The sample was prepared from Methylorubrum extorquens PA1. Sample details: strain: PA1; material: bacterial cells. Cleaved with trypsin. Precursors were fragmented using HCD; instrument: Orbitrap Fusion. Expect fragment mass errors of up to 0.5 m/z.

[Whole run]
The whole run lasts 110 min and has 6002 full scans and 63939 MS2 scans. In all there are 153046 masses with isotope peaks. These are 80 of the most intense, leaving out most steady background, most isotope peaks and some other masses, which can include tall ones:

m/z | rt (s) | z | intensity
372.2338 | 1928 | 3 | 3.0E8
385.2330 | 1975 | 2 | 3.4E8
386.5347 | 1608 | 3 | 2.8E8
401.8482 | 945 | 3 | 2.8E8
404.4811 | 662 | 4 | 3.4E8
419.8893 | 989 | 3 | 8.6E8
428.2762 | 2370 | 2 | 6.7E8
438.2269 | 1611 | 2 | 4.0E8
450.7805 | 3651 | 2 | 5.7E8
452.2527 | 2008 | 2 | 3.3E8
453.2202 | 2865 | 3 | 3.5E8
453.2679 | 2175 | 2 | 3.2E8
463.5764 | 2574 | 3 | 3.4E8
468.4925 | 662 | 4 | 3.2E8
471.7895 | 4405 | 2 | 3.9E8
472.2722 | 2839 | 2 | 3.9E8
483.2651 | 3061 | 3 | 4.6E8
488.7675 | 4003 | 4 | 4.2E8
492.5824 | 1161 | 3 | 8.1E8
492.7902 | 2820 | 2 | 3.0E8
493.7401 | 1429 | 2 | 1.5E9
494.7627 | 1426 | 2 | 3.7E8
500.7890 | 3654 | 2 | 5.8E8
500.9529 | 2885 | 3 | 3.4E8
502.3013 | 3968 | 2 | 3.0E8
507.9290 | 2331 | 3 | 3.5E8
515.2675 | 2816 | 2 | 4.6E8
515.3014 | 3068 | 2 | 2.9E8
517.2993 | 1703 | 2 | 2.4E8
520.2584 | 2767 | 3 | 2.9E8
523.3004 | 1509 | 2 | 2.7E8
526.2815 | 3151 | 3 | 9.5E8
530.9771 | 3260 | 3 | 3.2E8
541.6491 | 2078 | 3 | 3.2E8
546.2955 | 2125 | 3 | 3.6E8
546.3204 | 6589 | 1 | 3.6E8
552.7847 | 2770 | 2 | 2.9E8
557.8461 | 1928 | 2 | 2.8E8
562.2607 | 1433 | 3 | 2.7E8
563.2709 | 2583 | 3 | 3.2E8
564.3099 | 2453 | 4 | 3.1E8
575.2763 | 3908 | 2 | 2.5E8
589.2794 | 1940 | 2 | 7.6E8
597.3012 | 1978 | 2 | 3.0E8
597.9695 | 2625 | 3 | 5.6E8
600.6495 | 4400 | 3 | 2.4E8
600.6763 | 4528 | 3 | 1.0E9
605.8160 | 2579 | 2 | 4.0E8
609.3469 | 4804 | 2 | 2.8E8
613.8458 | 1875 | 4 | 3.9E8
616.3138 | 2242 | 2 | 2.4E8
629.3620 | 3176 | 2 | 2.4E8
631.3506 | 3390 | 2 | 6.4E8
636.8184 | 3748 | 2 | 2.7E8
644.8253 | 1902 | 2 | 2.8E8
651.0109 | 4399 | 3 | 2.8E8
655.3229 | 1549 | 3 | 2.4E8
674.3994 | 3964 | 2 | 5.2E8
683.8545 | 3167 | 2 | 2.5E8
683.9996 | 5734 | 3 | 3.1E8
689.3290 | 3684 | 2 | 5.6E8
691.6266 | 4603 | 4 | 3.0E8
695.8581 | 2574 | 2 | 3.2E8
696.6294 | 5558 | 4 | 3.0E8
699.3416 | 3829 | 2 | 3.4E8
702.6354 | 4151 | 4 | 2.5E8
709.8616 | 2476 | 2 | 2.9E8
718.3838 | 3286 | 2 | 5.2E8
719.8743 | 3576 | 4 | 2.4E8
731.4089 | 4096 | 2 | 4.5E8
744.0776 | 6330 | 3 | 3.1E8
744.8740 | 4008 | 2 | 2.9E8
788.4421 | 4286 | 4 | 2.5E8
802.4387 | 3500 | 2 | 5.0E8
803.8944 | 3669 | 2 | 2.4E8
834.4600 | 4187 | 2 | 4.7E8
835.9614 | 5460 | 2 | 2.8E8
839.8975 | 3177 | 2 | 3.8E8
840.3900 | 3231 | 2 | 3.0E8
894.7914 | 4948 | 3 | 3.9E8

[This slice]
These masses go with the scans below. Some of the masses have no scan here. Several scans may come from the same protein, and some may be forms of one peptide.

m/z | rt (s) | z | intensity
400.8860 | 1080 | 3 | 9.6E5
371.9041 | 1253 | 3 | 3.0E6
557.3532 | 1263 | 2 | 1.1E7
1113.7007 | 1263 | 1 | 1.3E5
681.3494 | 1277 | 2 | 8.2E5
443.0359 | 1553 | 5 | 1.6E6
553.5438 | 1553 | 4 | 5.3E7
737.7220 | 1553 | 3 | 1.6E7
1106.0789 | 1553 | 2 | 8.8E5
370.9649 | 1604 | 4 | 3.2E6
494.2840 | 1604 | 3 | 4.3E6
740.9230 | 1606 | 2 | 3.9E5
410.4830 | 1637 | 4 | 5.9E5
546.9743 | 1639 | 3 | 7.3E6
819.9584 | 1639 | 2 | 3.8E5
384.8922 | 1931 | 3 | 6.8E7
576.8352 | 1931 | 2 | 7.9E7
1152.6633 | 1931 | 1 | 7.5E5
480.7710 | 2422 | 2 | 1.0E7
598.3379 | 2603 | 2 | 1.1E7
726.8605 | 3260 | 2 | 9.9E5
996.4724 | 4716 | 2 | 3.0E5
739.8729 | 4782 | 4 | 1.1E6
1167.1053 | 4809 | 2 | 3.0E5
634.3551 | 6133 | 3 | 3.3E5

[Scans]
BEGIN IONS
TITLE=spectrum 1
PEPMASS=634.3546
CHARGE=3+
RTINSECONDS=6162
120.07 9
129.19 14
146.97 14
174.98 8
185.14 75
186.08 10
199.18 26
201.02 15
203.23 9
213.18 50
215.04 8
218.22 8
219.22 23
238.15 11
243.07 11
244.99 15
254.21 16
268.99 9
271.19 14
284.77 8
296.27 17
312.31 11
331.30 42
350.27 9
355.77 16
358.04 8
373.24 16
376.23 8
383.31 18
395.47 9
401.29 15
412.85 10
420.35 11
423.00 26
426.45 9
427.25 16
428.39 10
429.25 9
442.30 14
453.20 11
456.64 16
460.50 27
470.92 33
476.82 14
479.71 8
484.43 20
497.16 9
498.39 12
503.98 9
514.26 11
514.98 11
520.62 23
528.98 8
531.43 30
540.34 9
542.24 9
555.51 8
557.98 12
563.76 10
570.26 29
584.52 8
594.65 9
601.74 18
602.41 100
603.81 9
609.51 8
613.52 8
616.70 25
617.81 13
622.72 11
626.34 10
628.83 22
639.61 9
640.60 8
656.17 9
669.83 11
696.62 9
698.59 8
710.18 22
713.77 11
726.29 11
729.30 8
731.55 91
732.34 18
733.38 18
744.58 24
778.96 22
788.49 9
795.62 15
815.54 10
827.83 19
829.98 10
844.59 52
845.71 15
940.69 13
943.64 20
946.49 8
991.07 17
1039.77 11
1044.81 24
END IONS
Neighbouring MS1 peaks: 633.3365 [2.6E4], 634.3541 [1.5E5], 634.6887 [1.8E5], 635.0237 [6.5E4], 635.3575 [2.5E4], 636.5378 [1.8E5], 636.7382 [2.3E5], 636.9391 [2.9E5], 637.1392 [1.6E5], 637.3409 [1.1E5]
Ion assignments: y2 +AK = 218.22, y3 +L = 331.30, y4 +E = 460.50, y5 +A = 531.43, y6 +A = 602.41, y7 +E = 731.55, y8 +L = 844.59, y9 +V = 943.64, b2 +IV = 213.18, b9++ = 479.71, y1-H2O = 129.19, b9-H2O++ = 470.92, a2 = 185.14, y8 isotope = 845.71
Proposed peptide: IVEDLSSLTVLEAAELAK
Estimated confidence: 0.99
Alternative assignments: nothing close

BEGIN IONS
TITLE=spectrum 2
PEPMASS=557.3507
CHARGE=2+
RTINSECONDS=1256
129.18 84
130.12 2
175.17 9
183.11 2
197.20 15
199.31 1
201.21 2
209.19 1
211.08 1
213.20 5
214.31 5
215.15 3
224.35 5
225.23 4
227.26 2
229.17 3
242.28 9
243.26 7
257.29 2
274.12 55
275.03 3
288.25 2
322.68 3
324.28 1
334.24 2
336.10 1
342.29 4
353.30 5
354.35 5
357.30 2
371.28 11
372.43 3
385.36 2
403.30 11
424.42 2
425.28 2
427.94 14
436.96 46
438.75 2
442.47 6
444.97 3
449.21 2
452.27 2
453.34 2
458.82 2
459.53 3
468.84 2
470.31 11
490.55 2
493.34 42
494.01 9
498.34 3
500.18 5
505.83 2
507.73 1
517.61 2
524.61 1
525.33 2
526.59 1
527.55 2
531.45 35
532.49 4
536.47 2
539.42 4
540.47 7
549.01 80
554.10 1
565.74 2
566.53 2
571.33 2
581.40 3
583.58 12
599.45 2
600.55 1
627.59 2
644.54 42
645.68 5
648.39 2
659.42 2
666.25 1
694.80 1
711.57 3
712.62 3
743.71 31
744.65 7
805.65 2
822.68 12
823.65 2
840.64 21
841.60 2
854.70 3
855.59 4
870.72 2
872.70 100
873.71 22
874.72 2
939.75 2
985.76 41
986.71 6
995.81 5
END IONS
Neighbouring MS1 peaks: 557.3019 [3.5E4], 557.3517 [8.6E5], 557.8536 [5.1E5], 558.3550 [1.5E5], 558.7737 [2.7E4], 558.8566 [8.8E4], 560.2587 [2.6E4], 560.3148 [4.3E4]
Ion assignments: y1 +R = 175.17, y2 +V = 274.12, y3 +E = 403.30, y4 +K = 531.45, y5 +I = 644.54, y6 +V = 743.71, y7 +E = 872.70, y7++ = 436.96, y8 +I = 985.76, y8++ = 493.34, b2 +KI = 242.28, b3 +E = 371.28, b4 +V = 470.31, b5 +I = 583.58, b6 +K = 711.57, b7 +E = 840.64, y7-H2O = 854.70, y7-NH3 = 855.59, y7-H2O++ = 427.94, b2-H2O = 224.35, b3-H2O = 353.30, b3-NH3 = 354.35, b4-NH3 = 453.34, b5-NH3 = 566.53, b7-H2O = 822.68, y4 isotope = 532.49, y5 isotope = 645.68, y6 isotope = 744.65, b7 isotope = 841.60, y7 isotope = 873.71, y8 isotope = 986.71
Proposed peptide: KIEVIKEVR
Estimated confidence: 0.90
Alternative assignments: nothing close

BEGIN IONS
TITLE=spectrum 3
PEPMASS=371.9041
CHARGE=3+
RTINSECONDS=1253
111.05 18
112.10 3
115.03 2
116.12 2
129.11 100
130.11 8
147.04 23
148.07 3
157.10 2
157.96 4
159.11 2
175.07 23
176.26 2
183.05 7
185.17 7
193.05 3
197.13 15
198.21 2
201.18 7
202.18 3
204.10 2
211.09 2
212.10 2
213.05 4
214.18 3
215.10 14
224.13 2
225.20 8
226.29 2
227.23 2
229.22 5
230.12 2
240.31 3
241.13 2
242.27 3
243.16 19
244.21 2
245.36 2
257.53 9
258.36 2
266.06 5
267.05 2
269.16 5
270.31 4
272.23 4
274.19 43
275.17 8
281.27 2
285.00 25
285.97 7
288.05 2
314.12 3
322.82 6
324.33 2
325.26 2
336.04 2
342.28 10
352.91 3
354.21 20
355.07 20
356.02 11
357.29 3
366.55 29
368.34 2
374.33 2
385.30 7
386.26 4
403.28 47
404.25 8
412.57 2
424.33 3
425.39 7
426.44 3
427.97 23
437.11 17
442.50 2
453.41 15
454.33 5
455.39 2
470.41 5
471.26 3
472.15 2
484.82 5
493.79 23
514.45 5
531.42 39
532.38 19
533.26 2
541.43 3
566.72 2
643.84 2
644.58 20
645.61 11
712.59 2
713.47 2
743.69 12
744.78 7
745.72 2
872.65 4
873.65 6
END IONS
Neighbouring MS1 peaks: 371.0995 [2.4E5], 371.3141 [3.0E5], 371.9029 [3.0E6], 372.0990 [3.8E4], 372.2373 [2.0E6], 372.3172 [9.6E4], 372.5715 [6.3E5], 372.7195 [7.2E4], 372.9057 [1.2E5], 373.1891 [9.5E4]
Same neutral mass as scan 2, in a different charge state and at about the same time. Recurring here: scan 2's y2, y3, y4, y5, y6, y7, y7++ and y8++.
Ion assignments: y1 +R = 175.07, y2 +V = 274.19, y3 +E = 403.28, y4 +K = 531.42, y5 +I = 644.58, y5++ = 322.82, y6 +V = 743.69, y7 +E = 872.65, y7++ = 437.11, y8++ +I = 493.79, b2 +KI = 242.27, y3-H2O = 385.30, y7-H2O++ = 427.97, b3-NH3 = 354.21, y3 isotope = 404.25, y6 isotope = 744.78
Proposed peptide: KIEVIKEVR
Estimated confidence: 0.99
Alternative assignments: nothing close

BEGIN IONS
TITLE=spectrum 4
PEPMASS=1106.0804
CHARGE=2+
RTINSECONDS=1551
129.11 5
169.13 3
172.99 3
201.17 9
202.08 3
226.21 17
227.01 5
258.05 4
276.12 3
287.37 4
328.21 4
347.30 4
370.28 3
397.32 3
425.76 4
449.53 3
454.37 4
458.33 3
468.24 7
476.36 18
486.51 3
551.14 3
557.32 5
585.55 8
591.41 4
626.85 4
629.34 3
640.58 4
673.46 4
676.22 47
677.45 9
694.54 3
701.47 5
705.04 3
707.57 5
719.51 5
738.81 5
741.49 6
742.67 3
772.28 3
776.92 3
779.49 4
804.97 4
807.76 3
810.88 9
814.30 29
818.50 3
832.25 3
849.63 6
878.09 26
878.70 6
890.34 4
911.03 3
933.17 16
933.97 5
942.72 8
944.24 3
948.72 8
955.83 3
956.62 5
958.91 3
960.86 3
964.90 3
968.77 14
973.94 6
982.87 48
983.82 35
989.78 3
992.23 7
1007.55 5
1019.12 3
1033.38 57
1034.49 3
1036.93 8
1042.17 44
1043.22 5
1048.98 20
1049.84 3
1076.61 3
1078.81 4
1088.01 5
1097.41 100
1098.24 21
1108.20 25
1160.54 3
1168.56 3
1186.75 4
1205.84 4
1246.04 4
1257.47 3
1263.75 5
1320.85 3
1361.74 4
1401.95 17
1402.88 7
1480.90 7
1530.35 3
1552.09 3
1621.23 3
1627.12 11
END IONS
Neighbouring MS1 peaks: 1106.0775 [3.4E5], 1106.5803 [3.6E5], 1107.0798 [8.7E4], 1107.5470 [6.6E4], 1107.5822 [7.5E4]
Ion assignments: y3 +AEK = 347.30, y4 +E = 476.36, y5 +D = 591.41, y6 +K = 719.51, y9 +GAT = 948.72, y11 +KE = 1205.84, y13 +PV = 1401.95, y15 +PK = 1627.12, y15++ = 814.30, y16++ +A = 849.63, y17++ +G = 878.09, y18++ +E = 942.72, y19++ +V = 992.23, y20++ +L = 1048.98, b6 = 585.55, b13 = 1320.85, b16 +ATK = 1621.23, b18++ +DE = 933.17, b19++ +A = 968.77, b20++ +E = 1033.38, b10-NH3 = 989.78, a5 = 486.51, prec-H2O++ = 1097.41, y13 isotope = 1402.88
Proposed peptide: DLVEGAPKPVKEGATKDEAEK
Estimated confidence: 0.99
Alternative assignments: nothing close

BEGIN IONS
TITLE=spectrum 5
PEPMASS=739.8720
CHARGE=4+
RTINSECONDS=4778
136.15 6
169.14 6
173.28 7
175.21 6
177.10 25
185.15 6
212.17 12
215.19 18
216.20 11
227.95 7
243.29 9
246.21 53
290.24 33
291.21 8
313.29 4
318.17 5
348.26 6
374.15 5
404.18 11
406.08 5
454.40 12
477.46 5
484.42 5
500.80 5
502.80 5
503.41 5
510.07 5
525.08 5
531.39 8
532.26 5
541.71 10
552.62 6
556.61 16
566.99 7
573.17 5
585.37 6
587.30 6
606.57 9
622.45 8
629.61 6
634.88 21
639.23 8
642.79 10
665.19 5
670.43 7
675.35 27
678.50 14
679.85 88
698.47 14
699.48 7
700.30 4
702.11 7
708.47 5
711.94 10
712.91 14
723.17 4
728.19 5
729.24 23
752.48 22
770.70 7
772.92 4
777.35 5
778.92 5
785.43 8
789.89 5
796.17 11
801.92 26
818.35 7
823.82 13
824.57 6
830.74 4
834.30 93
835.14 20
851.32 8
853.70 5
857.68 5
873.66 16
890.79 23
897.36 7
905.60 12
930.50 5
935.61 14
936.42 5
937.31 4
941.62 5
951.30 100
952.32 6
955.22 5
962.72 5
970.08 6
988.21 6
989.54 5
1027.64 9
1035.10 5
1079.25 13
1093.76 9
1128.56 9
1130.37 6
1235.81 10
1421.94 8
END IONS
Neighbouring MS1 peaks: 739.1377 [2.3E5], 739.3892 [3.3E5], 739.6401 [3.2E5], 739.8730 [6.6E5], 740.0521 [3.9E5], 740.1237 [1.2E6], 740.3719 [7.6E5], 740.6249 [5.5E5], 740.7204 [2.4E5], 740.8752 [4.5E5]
Ion assignments: none made
Proposed peptide: no peptide assigned

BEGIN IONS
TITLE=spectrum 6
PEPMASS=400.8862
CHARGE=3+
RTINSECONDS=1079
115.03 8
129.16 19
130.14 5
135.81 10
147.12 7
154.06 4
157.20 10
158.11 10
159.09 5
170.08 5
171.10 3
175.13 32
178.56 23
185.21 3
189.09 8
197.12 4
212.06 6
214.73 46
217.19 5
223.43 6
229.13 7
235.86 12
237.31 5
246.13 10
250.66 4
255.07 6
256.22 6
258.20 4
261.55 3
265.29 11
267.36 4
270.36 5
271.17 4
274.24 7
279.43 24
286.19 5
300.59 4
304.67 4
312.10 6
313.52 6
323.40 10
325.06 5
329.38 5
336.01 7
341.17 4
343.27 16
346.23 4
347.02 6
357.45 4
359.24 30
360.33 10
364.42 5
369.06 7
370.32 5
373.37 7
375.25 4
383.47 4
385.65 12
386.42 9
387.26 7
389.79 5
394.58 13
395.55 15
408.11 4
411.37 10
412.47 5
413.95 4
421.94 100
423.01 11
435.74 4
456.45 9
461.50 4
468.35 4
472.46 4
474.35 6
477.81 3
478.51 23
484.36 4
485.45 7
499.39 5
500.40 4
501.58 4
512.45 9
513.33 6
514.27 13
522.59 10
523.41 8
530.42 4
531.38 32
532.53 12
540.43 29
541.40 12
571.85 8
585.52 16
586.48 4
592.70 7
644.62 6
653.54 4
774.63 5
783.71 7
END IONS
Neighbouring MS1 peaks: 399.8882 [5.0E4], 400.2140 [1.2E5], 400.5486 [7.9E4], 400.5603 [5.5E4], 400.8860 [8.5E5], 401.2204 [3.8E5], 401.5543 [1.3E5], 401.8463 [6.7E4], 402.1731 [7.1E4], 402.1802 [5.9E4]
Ion assignments: y1 +R = 175.13, y2 +A = 246.13, y3 +I = 359.24, y4 +D = 474.35, y5 +G = 531.38, b3++ +RRD = 214.73, b4++ +E = 279.43, b7++ +IGD = 421.94, b8++ +I = 478.51, a1 = 129.16, b2++ or y1-H2O = 157.20, y3 isotope = 360.33, y5 isotope = 532.53
Proposed peptide: RRDEIGDIAR
Estimated confidence: 0.99
Alternative assignments: nothing close

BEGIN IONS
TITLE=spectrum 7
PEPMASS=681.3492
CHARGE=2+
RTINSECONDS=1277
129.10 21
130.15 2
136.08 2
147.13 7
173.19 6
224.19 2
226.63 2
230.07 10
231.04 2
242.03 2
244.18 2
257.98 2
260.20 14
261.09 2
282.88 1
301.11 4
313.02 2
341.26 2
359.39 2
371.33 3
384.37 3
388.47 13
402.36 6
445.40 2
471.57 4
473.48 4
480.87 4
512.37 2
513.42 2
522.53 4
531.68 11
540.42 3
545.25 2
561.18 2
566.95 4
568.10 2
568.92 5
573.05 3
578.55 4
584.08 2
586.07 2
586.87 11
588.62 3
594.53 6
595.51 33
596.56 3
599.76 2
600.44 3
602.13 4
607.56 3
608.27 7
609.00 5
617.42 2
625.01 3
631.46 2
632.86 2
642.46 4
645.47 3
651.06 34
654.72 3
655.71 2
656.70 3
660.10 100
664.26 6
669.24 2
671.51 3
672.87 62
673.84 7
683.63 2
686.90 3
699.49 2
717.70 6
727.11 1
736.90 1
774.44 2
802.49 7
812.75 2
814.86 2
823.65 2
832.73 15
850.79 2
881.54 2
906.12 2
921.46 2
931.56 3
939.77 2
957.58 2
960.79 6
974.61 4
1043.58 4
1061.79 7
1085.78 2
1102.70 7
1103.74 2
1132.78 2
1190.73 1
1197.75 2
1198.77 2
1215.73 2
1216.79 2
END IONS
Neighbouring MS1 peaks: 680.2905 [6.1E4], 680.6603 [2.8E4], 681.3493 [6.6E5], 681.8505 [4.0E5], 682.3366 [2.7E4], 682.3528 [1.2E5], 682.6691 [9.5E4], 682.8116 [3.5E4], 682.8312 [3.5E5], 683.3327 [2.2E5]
Ion assignments: y2 +LK = 260.20, y3 +K = 388.47, y5 +AE = 588.62, y6 +E = 717.70, y7 +D = 832.73, y8 +K = 960.79, y9 +T = 1061.79, y9++ = 531.68, y11++ +GA = 595.51, b1 +(+43.01)-E = 173.19, b2 +G = 230.07, b4 +AT = 402.36, b6 +KD = 645.47, b7 +E = 774.44, b9 +AE = 974.61, b10 +K = 1102.70, b11 +L = 1215.73, y1-H2O = 129.10, b4-H2O = 384.37, b11-NH3 = 1198.77, b10 isotope = 1103.74, b11 isotope = 1216.79
Proposed peptide: (+43.01)-EGATKDEAEKLK
Estimated confidence: 0.90
Alternative assignments: nothing close

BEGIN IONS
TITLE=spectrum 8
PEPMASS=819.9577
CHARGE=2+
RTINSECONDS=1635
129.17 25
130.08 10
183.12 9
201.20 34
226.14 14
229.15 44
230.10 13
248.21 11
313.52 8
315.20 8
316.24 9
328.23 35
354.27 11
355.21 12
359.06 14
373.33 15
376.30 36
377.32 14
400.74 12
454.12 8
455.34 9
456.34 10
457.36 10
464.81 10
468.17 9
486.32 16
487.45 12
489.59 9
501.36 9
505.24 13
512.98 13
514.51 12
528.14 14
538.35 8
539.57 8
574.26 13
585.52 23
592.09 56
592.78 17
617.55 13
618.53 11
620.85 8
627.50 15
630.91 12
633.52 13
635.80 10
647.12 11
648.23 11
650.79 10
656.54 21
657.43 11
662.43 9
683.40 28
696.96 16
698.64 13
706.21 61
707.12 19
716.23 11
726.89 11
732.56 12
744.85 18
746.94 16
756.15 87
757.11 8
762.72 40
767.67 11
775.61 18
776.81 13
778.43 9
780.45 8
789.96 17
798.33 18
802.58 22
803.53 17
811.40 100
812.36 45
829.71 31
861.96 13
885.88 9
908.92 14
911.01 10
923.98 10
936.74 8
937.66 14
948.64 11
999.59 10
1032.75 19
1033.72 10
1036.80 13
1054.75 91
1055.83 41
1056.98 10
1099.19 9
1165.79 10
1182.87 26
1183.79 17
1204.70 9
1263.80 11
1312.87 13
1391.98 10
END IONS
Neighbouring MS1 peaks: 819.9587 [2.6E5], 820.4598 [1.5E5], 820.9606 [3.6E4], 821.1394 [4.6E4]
Against scan 4, the neutral mass is about 572.25 Da lighter. Recurring here: scan 4's b6. Moved by the same mass, divided by the ion's charge: scan 4's y9 to 376.30 (y4 here), y11 to 633.52 (y6 here), y13 to 829.71 (y8 here), y15 to 1054.75 (y10 here), y15++ to 528.14 (y10++ here).
Ion assignments: y2 +TK = 248.21, y4 +GA = 376.30, y5 +E = 505.24, y6 +K = 633.52, y7 +V = 732.56, y8 +P = 829.71, y10 +PK = 1054.75, y10++ = 528.14, y12 +GA = 1182.87, y12++ = 592.09, y13++ +E = 656.54, y14++ +V = 706.21, y15++ +L = 762.72, b2 +DL = 229.15, b3 +V = 328.23, b4 +E = 457.36, b5 +G = 514.51, b6 +A = 585.52, b12 = 1263.80, b14 +GA = 1391.98, y1-H2O = 129.17, y12-NH3 = 1165.79, a2 = 201.20, a5 = 486.32, prec-H2O++ = 811.40, y10 isotope = 1055.83, y12 isotope = 1183.79
Proposed peptide: DLVEGAPKPVKEGATK
Estimated confidence: 0.99
Alternative assignments: nothing close

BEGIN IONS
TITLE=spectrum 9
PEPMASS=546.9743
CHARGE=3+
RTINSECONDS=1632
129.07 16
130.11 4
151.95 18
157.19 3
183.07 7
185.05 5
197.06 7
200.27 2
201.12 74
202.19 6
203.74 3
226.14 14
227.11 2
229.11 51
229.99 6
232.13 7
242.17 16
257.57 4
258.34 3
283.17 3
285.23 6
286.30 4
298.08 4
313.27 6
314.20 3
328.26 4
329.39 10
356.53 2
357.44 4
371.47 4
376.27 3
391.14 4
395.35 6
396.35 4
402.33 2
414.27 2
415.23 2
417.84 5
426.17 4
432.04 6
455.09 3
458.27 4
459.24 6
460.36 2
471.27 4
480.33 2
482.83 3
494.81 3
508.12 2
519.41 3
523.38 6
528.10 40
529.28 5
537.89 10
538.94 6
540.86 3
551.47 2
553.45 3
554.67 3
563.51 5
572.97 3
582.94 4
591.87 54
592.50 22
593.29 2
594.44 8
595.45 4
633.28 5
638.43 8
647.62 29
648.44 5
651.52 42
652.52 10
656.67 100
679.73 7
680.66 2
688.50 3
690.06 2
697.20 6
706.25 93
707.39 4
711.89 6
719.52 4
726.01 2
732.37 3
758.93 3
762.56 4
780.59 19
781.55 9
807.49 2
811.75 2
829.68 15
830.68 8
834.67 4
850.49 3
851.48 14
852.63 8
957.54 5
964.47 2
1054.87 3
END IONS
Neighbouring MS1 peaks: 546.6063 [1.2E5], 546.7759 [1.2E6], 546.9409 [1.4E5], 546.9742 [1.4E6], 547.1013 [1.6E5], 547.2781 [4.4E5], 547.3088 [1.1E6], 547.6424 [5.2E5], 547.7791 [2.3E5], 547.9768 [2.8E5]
The same neutral mass as scan 8, at another charge and at about the same time. Shared peaks include scan 8's y4, y6, y7, y8, y10++, y12++, y13++ and y14++.
Ion assignments: y4 = 376.27, y6 +KE = 633.28, y7 +V = 732.37, y8 +P = 829.68, y9 +K = 957.54, y10++ +P = 528.10, y12++ +GA = 591.87, y13++ +E = 656.67, y14++ +V = 706.25, b2 +DL = 229.11, b3 +V = 328.26, y1-H2O = 129.07, y13-H2O++ = 647.62, a2 = 201.12, y8 isotope = 830.68
Proposed peptide: DLVEGAPKPVKEGATK
Estimated confidence: 0.99
Alternative assignments: nothing close

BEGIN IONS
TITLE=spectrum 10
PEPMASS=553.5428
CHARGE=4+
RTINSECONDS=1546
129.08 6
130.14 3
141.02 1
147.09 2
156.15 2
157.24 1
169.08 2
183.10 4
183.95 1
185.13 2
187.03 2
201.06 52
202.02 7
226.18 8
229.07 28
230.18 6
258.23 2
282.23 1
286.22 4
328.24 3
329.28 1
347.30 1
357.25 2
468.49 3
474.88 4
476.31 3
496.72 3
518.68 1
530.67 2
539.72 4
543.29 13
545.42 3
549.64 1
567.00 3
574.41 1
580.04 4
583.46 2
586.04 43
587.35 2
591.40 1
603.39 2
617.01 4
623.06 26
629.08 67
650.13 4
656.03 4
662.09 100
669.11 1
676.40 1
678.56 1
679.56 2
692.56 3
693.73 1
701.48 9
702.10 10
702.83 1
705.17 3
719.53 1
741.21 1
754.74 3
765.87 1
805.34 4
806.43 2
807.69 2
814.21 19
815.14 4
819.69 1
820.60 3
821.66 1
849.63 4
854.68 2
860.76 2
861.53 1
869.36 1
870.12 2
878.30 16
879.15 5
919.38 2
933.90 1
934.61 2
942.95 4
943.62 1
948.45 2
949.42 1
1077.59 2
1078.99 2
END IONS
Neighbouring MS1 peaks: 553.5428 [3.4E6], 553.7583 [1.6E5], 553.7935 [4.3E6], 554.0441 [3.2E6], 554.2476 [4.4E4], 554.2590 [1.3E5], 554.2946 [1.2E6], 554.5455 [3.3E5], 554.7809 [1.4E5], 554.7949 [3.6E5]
The same neutral mass as scan 4, at another charge and at about the same time. The peaks in common include scan 4's y4, y15++, y16++ and y17++.
Ion assignments: y1 +K = 147.09, y4 +EAE = 476.31, y7 +TKD = 820.60, y9++ +GA = 474.88, y10 +E = 1077.59, y11++ +K = 603.39, y13++ +PV = 701.48, y15++ +PK = 814.21, y15+++ = 543.29, y16++ +A = 849.63, y17++ +G = 878.30, y17+++ = 586.04, y18+++ +E = 629.08, y19+++ +V = 662.09, b2 +DL = 229.07, b3 +V = 328.24, y1-H2O = 129.08, y2-H2O = 258.23, a2 = 201.06, y7 isotope = 821.66
Proposed peptide: DLVEGAPKPVKEGATKDEAEK
Estimated confidence: 0.99
Alternative assignments: nothing close

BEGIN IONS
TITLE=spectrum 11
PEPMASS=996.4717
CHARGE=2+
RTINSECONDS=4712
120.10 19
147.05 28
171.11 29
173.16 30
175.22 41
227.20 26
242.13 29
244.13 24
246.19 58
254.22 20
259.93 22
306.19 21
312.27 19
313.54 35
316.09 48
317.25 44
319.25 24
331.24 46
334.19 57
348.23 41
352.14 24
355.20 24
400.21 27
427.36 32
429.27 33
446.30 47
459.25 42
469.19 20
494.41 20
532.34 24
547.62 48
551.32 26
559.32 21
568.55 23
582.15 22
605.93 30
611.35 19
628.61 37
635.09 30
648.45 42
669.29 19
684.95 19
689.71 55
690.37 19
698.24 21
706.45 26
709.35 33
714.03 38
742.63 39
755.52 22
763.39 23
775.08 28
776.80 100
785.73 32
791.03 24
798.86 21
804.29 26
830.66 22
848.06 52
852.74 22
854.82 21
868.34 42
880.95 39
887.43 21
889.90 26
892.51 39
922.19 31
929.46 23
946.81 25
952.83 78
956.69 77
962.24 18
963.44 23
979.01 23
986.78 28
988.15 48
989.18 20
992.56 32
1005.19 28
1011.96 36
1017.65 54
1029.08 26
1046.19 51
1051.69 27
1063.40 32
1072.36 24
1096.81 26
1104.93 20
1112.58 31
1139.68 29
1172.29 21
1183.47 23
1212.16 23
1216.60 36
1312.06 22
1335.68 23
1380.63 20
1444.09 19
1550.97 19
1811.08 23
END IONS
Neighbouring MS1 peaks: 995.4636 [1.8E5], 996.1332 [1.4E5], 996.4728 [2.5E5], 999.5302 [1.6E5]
Ion assignments: y1 +R = 175.22, y2 +A = 246.19, y4 +EA = 446.30, y6 +TT = 648.45, y9 +QLQ = 1017.65, b3 +DMS = 334.19, b4-H2O = 429.27, b5-NH3 = 559.32, a3 = 306.19, y11 or b11 = 1216.60
Proposed peptide: DMSLEEAAQQLQTTEAAR
Estimated confidence: 0.99
Alternative assignments: nothing close

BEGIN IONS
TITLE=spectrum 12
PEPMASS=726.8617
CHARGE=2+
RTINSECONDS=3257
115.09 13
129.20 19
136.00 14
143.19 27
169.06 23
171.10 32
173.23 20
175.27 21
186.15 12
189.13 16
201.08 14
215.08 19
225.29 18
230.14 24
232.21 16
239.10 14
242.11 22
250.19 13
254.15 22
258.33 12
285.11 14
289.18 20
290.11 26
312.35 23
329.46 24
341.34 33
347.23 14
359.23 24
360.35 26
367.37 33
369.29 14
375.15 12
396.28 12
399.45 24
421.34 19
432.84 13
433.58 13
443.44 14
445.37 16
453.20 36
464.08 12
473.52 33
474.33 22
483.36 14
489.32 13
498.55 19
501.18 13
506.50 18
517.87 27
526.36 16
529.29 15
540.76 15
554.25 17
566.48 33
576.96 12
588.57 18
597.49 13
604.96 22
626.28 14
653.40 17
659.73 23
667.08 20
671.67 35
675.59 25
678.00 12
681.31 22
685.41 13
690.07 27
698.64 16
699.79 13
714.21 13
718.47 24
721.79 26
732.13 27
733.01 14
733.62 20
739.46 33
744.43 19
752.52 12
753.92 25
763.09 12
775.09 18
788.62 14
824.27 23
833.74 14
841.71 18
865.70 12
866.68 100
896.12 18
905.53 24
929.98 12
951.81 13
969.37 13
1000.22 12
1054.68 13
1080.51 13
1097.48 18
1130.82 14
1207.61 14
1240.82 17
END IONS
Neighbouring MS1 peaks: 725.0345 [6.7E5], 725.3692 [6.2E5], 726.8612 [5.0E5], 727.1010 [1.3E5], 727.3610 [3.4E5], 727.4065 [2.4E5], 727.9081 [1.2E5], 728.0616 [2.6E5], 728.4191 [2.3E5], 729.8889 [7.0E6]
Ion assignments: y1 +R = 175.27, y2 +G = 232.21, y4 +MY = 526.36, y5 +A = 597.49, y6 +T = 698.64, y8 +PA = 866.68, y10 +ST = 1054.68, b2 +VA = 171.10, b4 +LD = 399.45, a2 = 143.19
Proposed peptide: VALDSTPATAMYGR
Estimated confidence: 0.99
Alternative assignments: nothing close

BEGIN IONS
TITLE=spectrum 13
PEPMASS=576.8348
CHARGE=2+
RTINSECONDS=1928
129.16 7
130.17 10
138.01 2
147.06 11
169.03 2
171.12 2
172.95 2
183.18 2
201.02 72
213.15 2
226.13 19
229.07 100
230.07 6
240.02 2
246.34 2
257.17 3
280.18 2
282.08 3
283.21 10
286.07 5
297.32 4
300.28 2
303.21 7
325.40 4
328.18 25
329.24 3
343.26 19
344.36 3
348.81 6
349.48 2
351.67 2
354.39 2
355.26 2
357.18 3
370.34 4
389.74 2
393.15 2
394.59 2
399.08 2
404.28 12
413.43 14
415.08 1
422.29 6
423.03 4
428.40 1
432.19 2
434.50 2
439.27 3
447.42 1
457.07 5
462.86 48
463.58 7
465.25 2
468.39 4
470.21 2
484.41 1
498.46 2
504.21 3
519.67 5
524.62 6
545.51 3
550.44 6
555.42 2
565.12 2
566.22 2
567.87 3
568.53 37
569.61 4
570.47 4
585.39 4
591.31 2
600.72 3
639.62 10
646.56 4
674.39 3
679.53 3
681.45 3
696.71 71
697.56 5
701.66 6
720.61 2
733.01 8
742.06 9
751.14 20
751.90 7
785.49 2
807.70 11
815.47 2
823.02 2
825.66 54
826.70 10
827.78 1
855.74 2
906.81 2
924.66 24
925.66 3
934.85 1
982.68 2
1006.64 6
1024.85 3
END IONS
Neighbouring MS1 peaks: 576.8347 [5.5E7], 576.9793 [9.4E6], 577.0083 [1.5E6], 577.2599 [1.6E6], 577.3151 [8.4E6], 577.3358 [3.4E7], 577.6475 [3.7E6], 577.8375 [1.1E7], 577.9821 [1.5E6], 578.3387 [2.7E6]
Relative to scan 8, the neutral mass is about 486.25 Da lighter. Recurring here: that scan's b2, b3 and b6. Moved by the same mass: scan 8's y6 to 147.06 (y1 here), y7 to 246.34 (y2 here), y8 to 343.26 (y3 here), y10 to 568.53 (y5 here), y12 to 696.71 (y7 here).
Ion assignments: y1 +K = 147.06, y2 +V = 246.34, y3 +P = 343.26, y5 +PK = 568.53, y6 +A = 639.62, y7 +G = 696.71, y8 +E = 825.66, y8++ = 413.43, y9 +V = 924.66, y9++ = 462.86, b2 +DL = 229.07, b3 +V = 328.18, b6 +EGA = 585.39, b10 = 1006.64, y1-H2O = 129.16, y1-NH3 = 130.17, y3-H2O = 325.40, y7-NH3 = 679.53, y8-H2O = 807.70, y8-H2O++ = 404.28, b4-H2O = 439.27, a2 = 201.02, a3 = 300.28, y5 isotope = 569.61, y7 isotope = 697.56, y8 isotope = 826.70, y9 isotope = 925.66
Proposed peptide: DLVEGAPKPVK
Estimated confidence: 0.99
Alternative assignments: nothing close

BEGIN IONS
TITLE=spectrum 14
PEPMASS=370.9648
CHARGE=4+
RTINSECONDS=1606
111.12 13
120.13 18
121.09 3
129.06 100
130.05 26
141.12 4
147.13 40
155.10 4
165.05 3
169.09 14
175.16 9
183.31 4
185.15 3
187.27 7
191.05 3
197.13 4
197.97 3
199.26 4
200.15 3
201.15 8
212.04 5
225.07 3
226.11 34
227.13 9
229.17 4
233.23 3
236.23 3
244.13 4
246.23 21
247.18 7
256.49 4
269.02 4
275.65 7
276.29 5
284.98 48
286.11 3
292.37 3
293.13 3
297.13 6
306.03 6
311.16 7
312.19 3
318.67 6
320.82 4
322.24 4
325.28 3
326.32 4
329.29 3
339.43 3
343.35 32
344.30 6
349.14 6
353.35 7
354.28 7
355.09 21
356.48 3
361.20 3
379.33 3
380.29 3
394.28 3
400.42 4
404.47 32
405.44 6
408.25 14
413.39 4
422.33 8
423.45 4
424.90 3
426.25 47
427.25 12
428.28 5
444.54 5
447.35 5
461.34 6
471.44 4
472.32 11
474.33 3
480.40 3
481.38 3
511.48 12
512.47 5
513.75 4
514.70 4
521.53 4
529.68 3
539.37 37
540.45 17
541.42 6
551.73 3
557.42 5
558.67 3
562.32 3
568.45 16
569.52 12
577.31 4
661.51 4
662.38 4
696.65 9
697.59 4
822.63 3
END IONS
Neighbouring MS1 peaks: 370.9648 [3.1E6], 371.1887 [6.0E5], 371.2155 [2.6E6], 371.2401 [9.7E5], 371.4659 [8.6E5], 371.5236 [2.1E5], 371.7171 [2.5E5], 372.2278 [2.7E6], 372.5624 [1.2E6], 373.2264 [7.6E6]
Relative to scan 13, the neutral mass is about 328.18 Da heavier. Recurring here: scan 13's y1, y2, y3 and y5. Shifted by that mass: that scan's b2 to 557.42 (b5 here).
Ion assignments: y1 +K = 147.13, y2 +V = 246.23, y3 +P = 343.35, y4 +K = 471.44, y5 +P = 568.45, y5++ = 284.98, b2 +EA = 201.15, b5 +KDL = 557.42, y1-H2O = 129.06, y8-H2O++ = 404.47, b4-H2O = 426.25, b5-H2O = 539.37, b5-H2O isotope = 540.45
Proposed peptide: EAKDLVEGAPKPVK
Estimated confidence: 0.99
Alternative assignments: nothing close

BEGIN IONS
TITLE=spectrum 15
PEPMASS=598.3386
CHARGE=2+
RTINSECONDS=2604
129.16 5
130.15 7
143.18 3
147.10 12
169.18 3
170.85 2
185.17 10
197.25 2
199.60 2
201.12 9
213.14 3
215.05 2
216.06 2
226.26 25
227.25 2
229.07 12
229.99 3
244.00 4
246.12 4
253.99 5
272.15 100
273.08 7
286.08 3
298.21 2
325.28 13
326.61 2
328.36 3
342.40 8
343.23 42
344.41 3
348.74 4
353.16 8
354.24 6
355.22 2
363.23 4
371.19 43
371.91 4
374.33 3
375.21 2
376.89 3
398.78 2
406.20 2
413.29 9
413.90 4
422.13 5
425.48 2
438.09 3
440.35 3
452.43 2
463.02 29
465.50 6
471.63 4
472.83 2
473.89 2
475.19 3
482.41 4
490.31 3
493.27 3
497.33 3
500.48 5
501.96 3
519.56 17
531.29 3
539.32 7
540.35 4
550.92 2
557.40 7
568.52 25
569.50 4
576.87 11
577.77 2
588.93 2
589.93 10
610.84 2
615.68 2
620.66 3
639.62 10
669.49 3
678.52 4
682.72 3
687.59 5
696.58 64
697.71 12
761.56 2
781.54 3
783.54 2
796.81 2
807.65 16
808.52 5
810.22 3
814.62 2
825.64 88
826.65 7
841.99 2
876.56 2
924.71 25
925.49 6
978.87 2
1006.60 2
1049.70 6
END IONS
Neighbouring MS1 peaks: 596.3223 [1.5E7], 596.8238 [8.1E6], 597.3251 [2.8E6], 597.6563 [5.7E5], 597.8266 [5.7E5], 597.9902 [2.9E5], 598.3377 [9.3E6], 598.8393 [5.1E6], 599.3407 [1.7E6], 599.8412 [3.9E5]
Against scan 13, this peptide measures about 43.01 Da heavier. The peaks in common include scan 13's y1, y5, y6, y7, y8, y8++, y9 and y9++. Moved by the same mass: scan 13's b2 to 272.15, b3 to 371.19, b10 to 1049.70.
Ion assignments: y1 +K = 147.10, y4 +KPV = 471.63, y5 +P = 568.52, y6 +A = 639.62, y7 +G = 696.58, y8 +E = 825.64, y8++ = 413.29, y9 +V = 924.71, y9++ = 463.02, y10++ +L = 519.56, b2 +(+43.01)-DL = 272.15, b3 +V = 371.19, b4 +E = 500.48, b5 +G = 557.40, b10 = 1049.70, y3-H2O = 325.28, y8-H2O = 807.65, b3-H2O = 353.16, b4-H2O = 482.41, b5-H2O = 539.32, y3 or a3 = 343.23, y5 isotope = 569.50, y7 isotope = 697.71, y8 isotope = 826.65
Proposed peptide: (+43.01)-DLVEGAPKPVK
Estimated confidence: 0.60
Alternative assignments: something unlisted (0.40)

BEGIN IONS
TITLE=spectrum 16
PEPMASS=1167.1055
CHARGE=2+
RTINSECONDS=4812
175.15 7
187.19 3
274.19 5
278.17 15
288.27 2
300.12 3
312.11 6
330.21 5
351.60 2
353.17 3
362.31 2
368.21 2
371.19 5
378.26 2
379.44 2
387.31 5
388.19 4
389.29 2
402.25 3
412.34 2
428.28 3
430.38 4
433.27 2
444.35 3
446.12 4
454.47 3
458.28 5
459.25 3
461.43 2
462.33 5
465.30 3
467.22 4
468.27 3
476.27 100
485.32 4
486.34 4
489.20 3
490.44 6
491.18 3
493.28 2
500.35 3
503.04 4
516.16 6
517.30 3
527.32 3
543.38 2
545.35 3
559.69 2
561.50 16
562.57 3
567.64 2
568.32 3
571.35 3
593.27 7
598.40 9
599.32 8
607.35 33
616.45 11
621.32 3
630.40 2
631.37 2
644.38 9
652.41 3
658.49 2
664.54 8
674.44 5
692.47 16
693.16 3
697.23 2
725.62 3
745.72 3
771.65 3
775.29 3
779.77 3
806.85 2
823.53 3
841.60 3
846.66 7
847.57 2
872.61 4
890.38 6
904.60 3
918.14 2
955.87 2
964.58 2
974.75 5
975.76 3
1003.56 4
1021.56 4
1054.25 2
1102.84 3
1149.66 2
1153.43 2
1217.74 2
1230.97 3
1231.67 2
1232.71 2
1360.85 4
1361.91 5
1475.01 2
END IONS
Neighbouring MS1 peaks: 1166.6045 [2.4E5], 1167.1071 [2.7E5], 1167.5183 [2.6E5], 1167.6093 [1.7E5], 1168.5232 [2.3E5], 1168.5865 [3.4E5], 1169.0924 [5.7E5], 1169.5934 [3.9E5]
Ion assignments: y1 +R = 175.15, y2 +V = 274.19, y3 +I = 387.31, y5 +QE = 644.38, y7 +TT = 846.66, y9 +GA = 974.75, y11 +EQ = 1231.67, y12 +E = 1360.85, b2 +SV = 187.19, b3 +T = 288.27, b6 +TNI = 616.45, y11-H2O++ = 607.35, b4-H2O = 371.19, b5-H2O = 485.32, b6-H2O = 598.40, b9-H2O = 841.60, y7 isotope = 847.57, y9 isotope = 975.76
Proposed peptide: SVTTNIATAIEEQGATTQEIVR as its M+1 isotope
Estimated confidence: 0.99
Alternative assignments: nothing close

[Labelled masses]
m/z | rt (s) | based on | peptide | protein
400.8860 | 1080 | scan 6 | RRDEIGDIAR | Chemotaxis protein (A0A1S1P560)
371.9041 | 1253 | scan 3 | KIEVIKEVR | rplL
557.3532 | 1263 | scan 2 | KIEVIKEVR | rplL
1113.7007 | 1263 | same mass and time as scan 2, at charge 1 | KIEVIKEVR | rplL
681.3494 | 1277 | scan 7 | (+43.01)-EGATKDEAEKLK | rplL
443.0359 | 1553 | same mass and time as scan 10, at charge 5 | DLVEGAPKPVKEGATKDEAEK | rplL
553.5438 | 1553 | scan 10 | DLVEGAPKPVKEGATKDEAEK | rplL
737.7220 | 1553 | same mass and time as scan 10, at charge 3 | DLVEGAPKPVKEGATKDEAEK | rplL
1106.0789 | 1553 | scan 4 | DLVEGAPKPVKEGATKDEAEK | rplL
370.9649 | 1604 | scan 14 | EAKDLVEGAPKPVK | rplL
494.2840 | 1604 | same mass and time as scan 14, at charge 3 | EAKDLVEGAPKPVK | rplL
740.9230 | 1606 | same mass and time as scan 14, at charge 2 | EAKDLVEGAPKPVK | rplL
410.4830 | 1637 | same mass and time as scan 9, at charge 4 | DLVEGAPKPVKEGATK | rplL
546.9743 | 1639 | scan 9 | DLVEGAPKPVKEGATK | rplL
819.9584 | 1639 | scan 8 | DLVEGAPKPVKEGATK | rplL
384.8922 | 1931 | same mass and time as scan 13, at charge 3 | DLVEGAPKPVK | rplL
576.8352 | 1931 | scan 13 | DLVEGAPKPVK | rplL
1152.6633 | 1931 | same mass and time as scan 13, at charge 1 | DLVEGAPKPVK | rplL
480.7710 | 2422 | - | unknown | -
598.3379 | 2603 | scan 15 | (+43.01)-DLVEGAPKPVK (uncertain) | rplL, if the peptide is right
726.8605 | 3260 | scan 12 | VALDSTPATAMYGR | Chemotaxis protein (A0A1S1P560)
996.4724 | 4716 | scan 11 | DMSLEEAAQQLQTTEAAR | Chemotaxis protein (A0A1S1P560)
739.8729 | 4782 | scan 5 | unknown | -
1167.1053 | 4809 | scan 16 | SVTTNIATAIEEQGATTQEIVR as its M+1 isotope | Chemotaxis protein (A0A1S1P560)
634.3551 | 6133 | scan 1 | IVEDLSSLTVLEAAELAK | rplL

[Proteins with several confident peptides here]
- Scans 1, 2, 3, 4, 7, 8, 9, 10, 13 and 14: 7 peptides of Large ribosomal subunit protein bL12 (rplL, A9W8N7, Methylorubrum extorquens). These scans cover residues 7-24, 70-78 and 87-112 of its 125 residues. Scan 15 may belong here too.
- Scans 6, 11, 12 and 16: 4 peptides of Chemotaxis protein (BK022_16925, A0A1S1P560, Methylorubrum extorquens). These scans cover residues 112-125, 396-405, 412-429 and 635-656 of its 717 residues.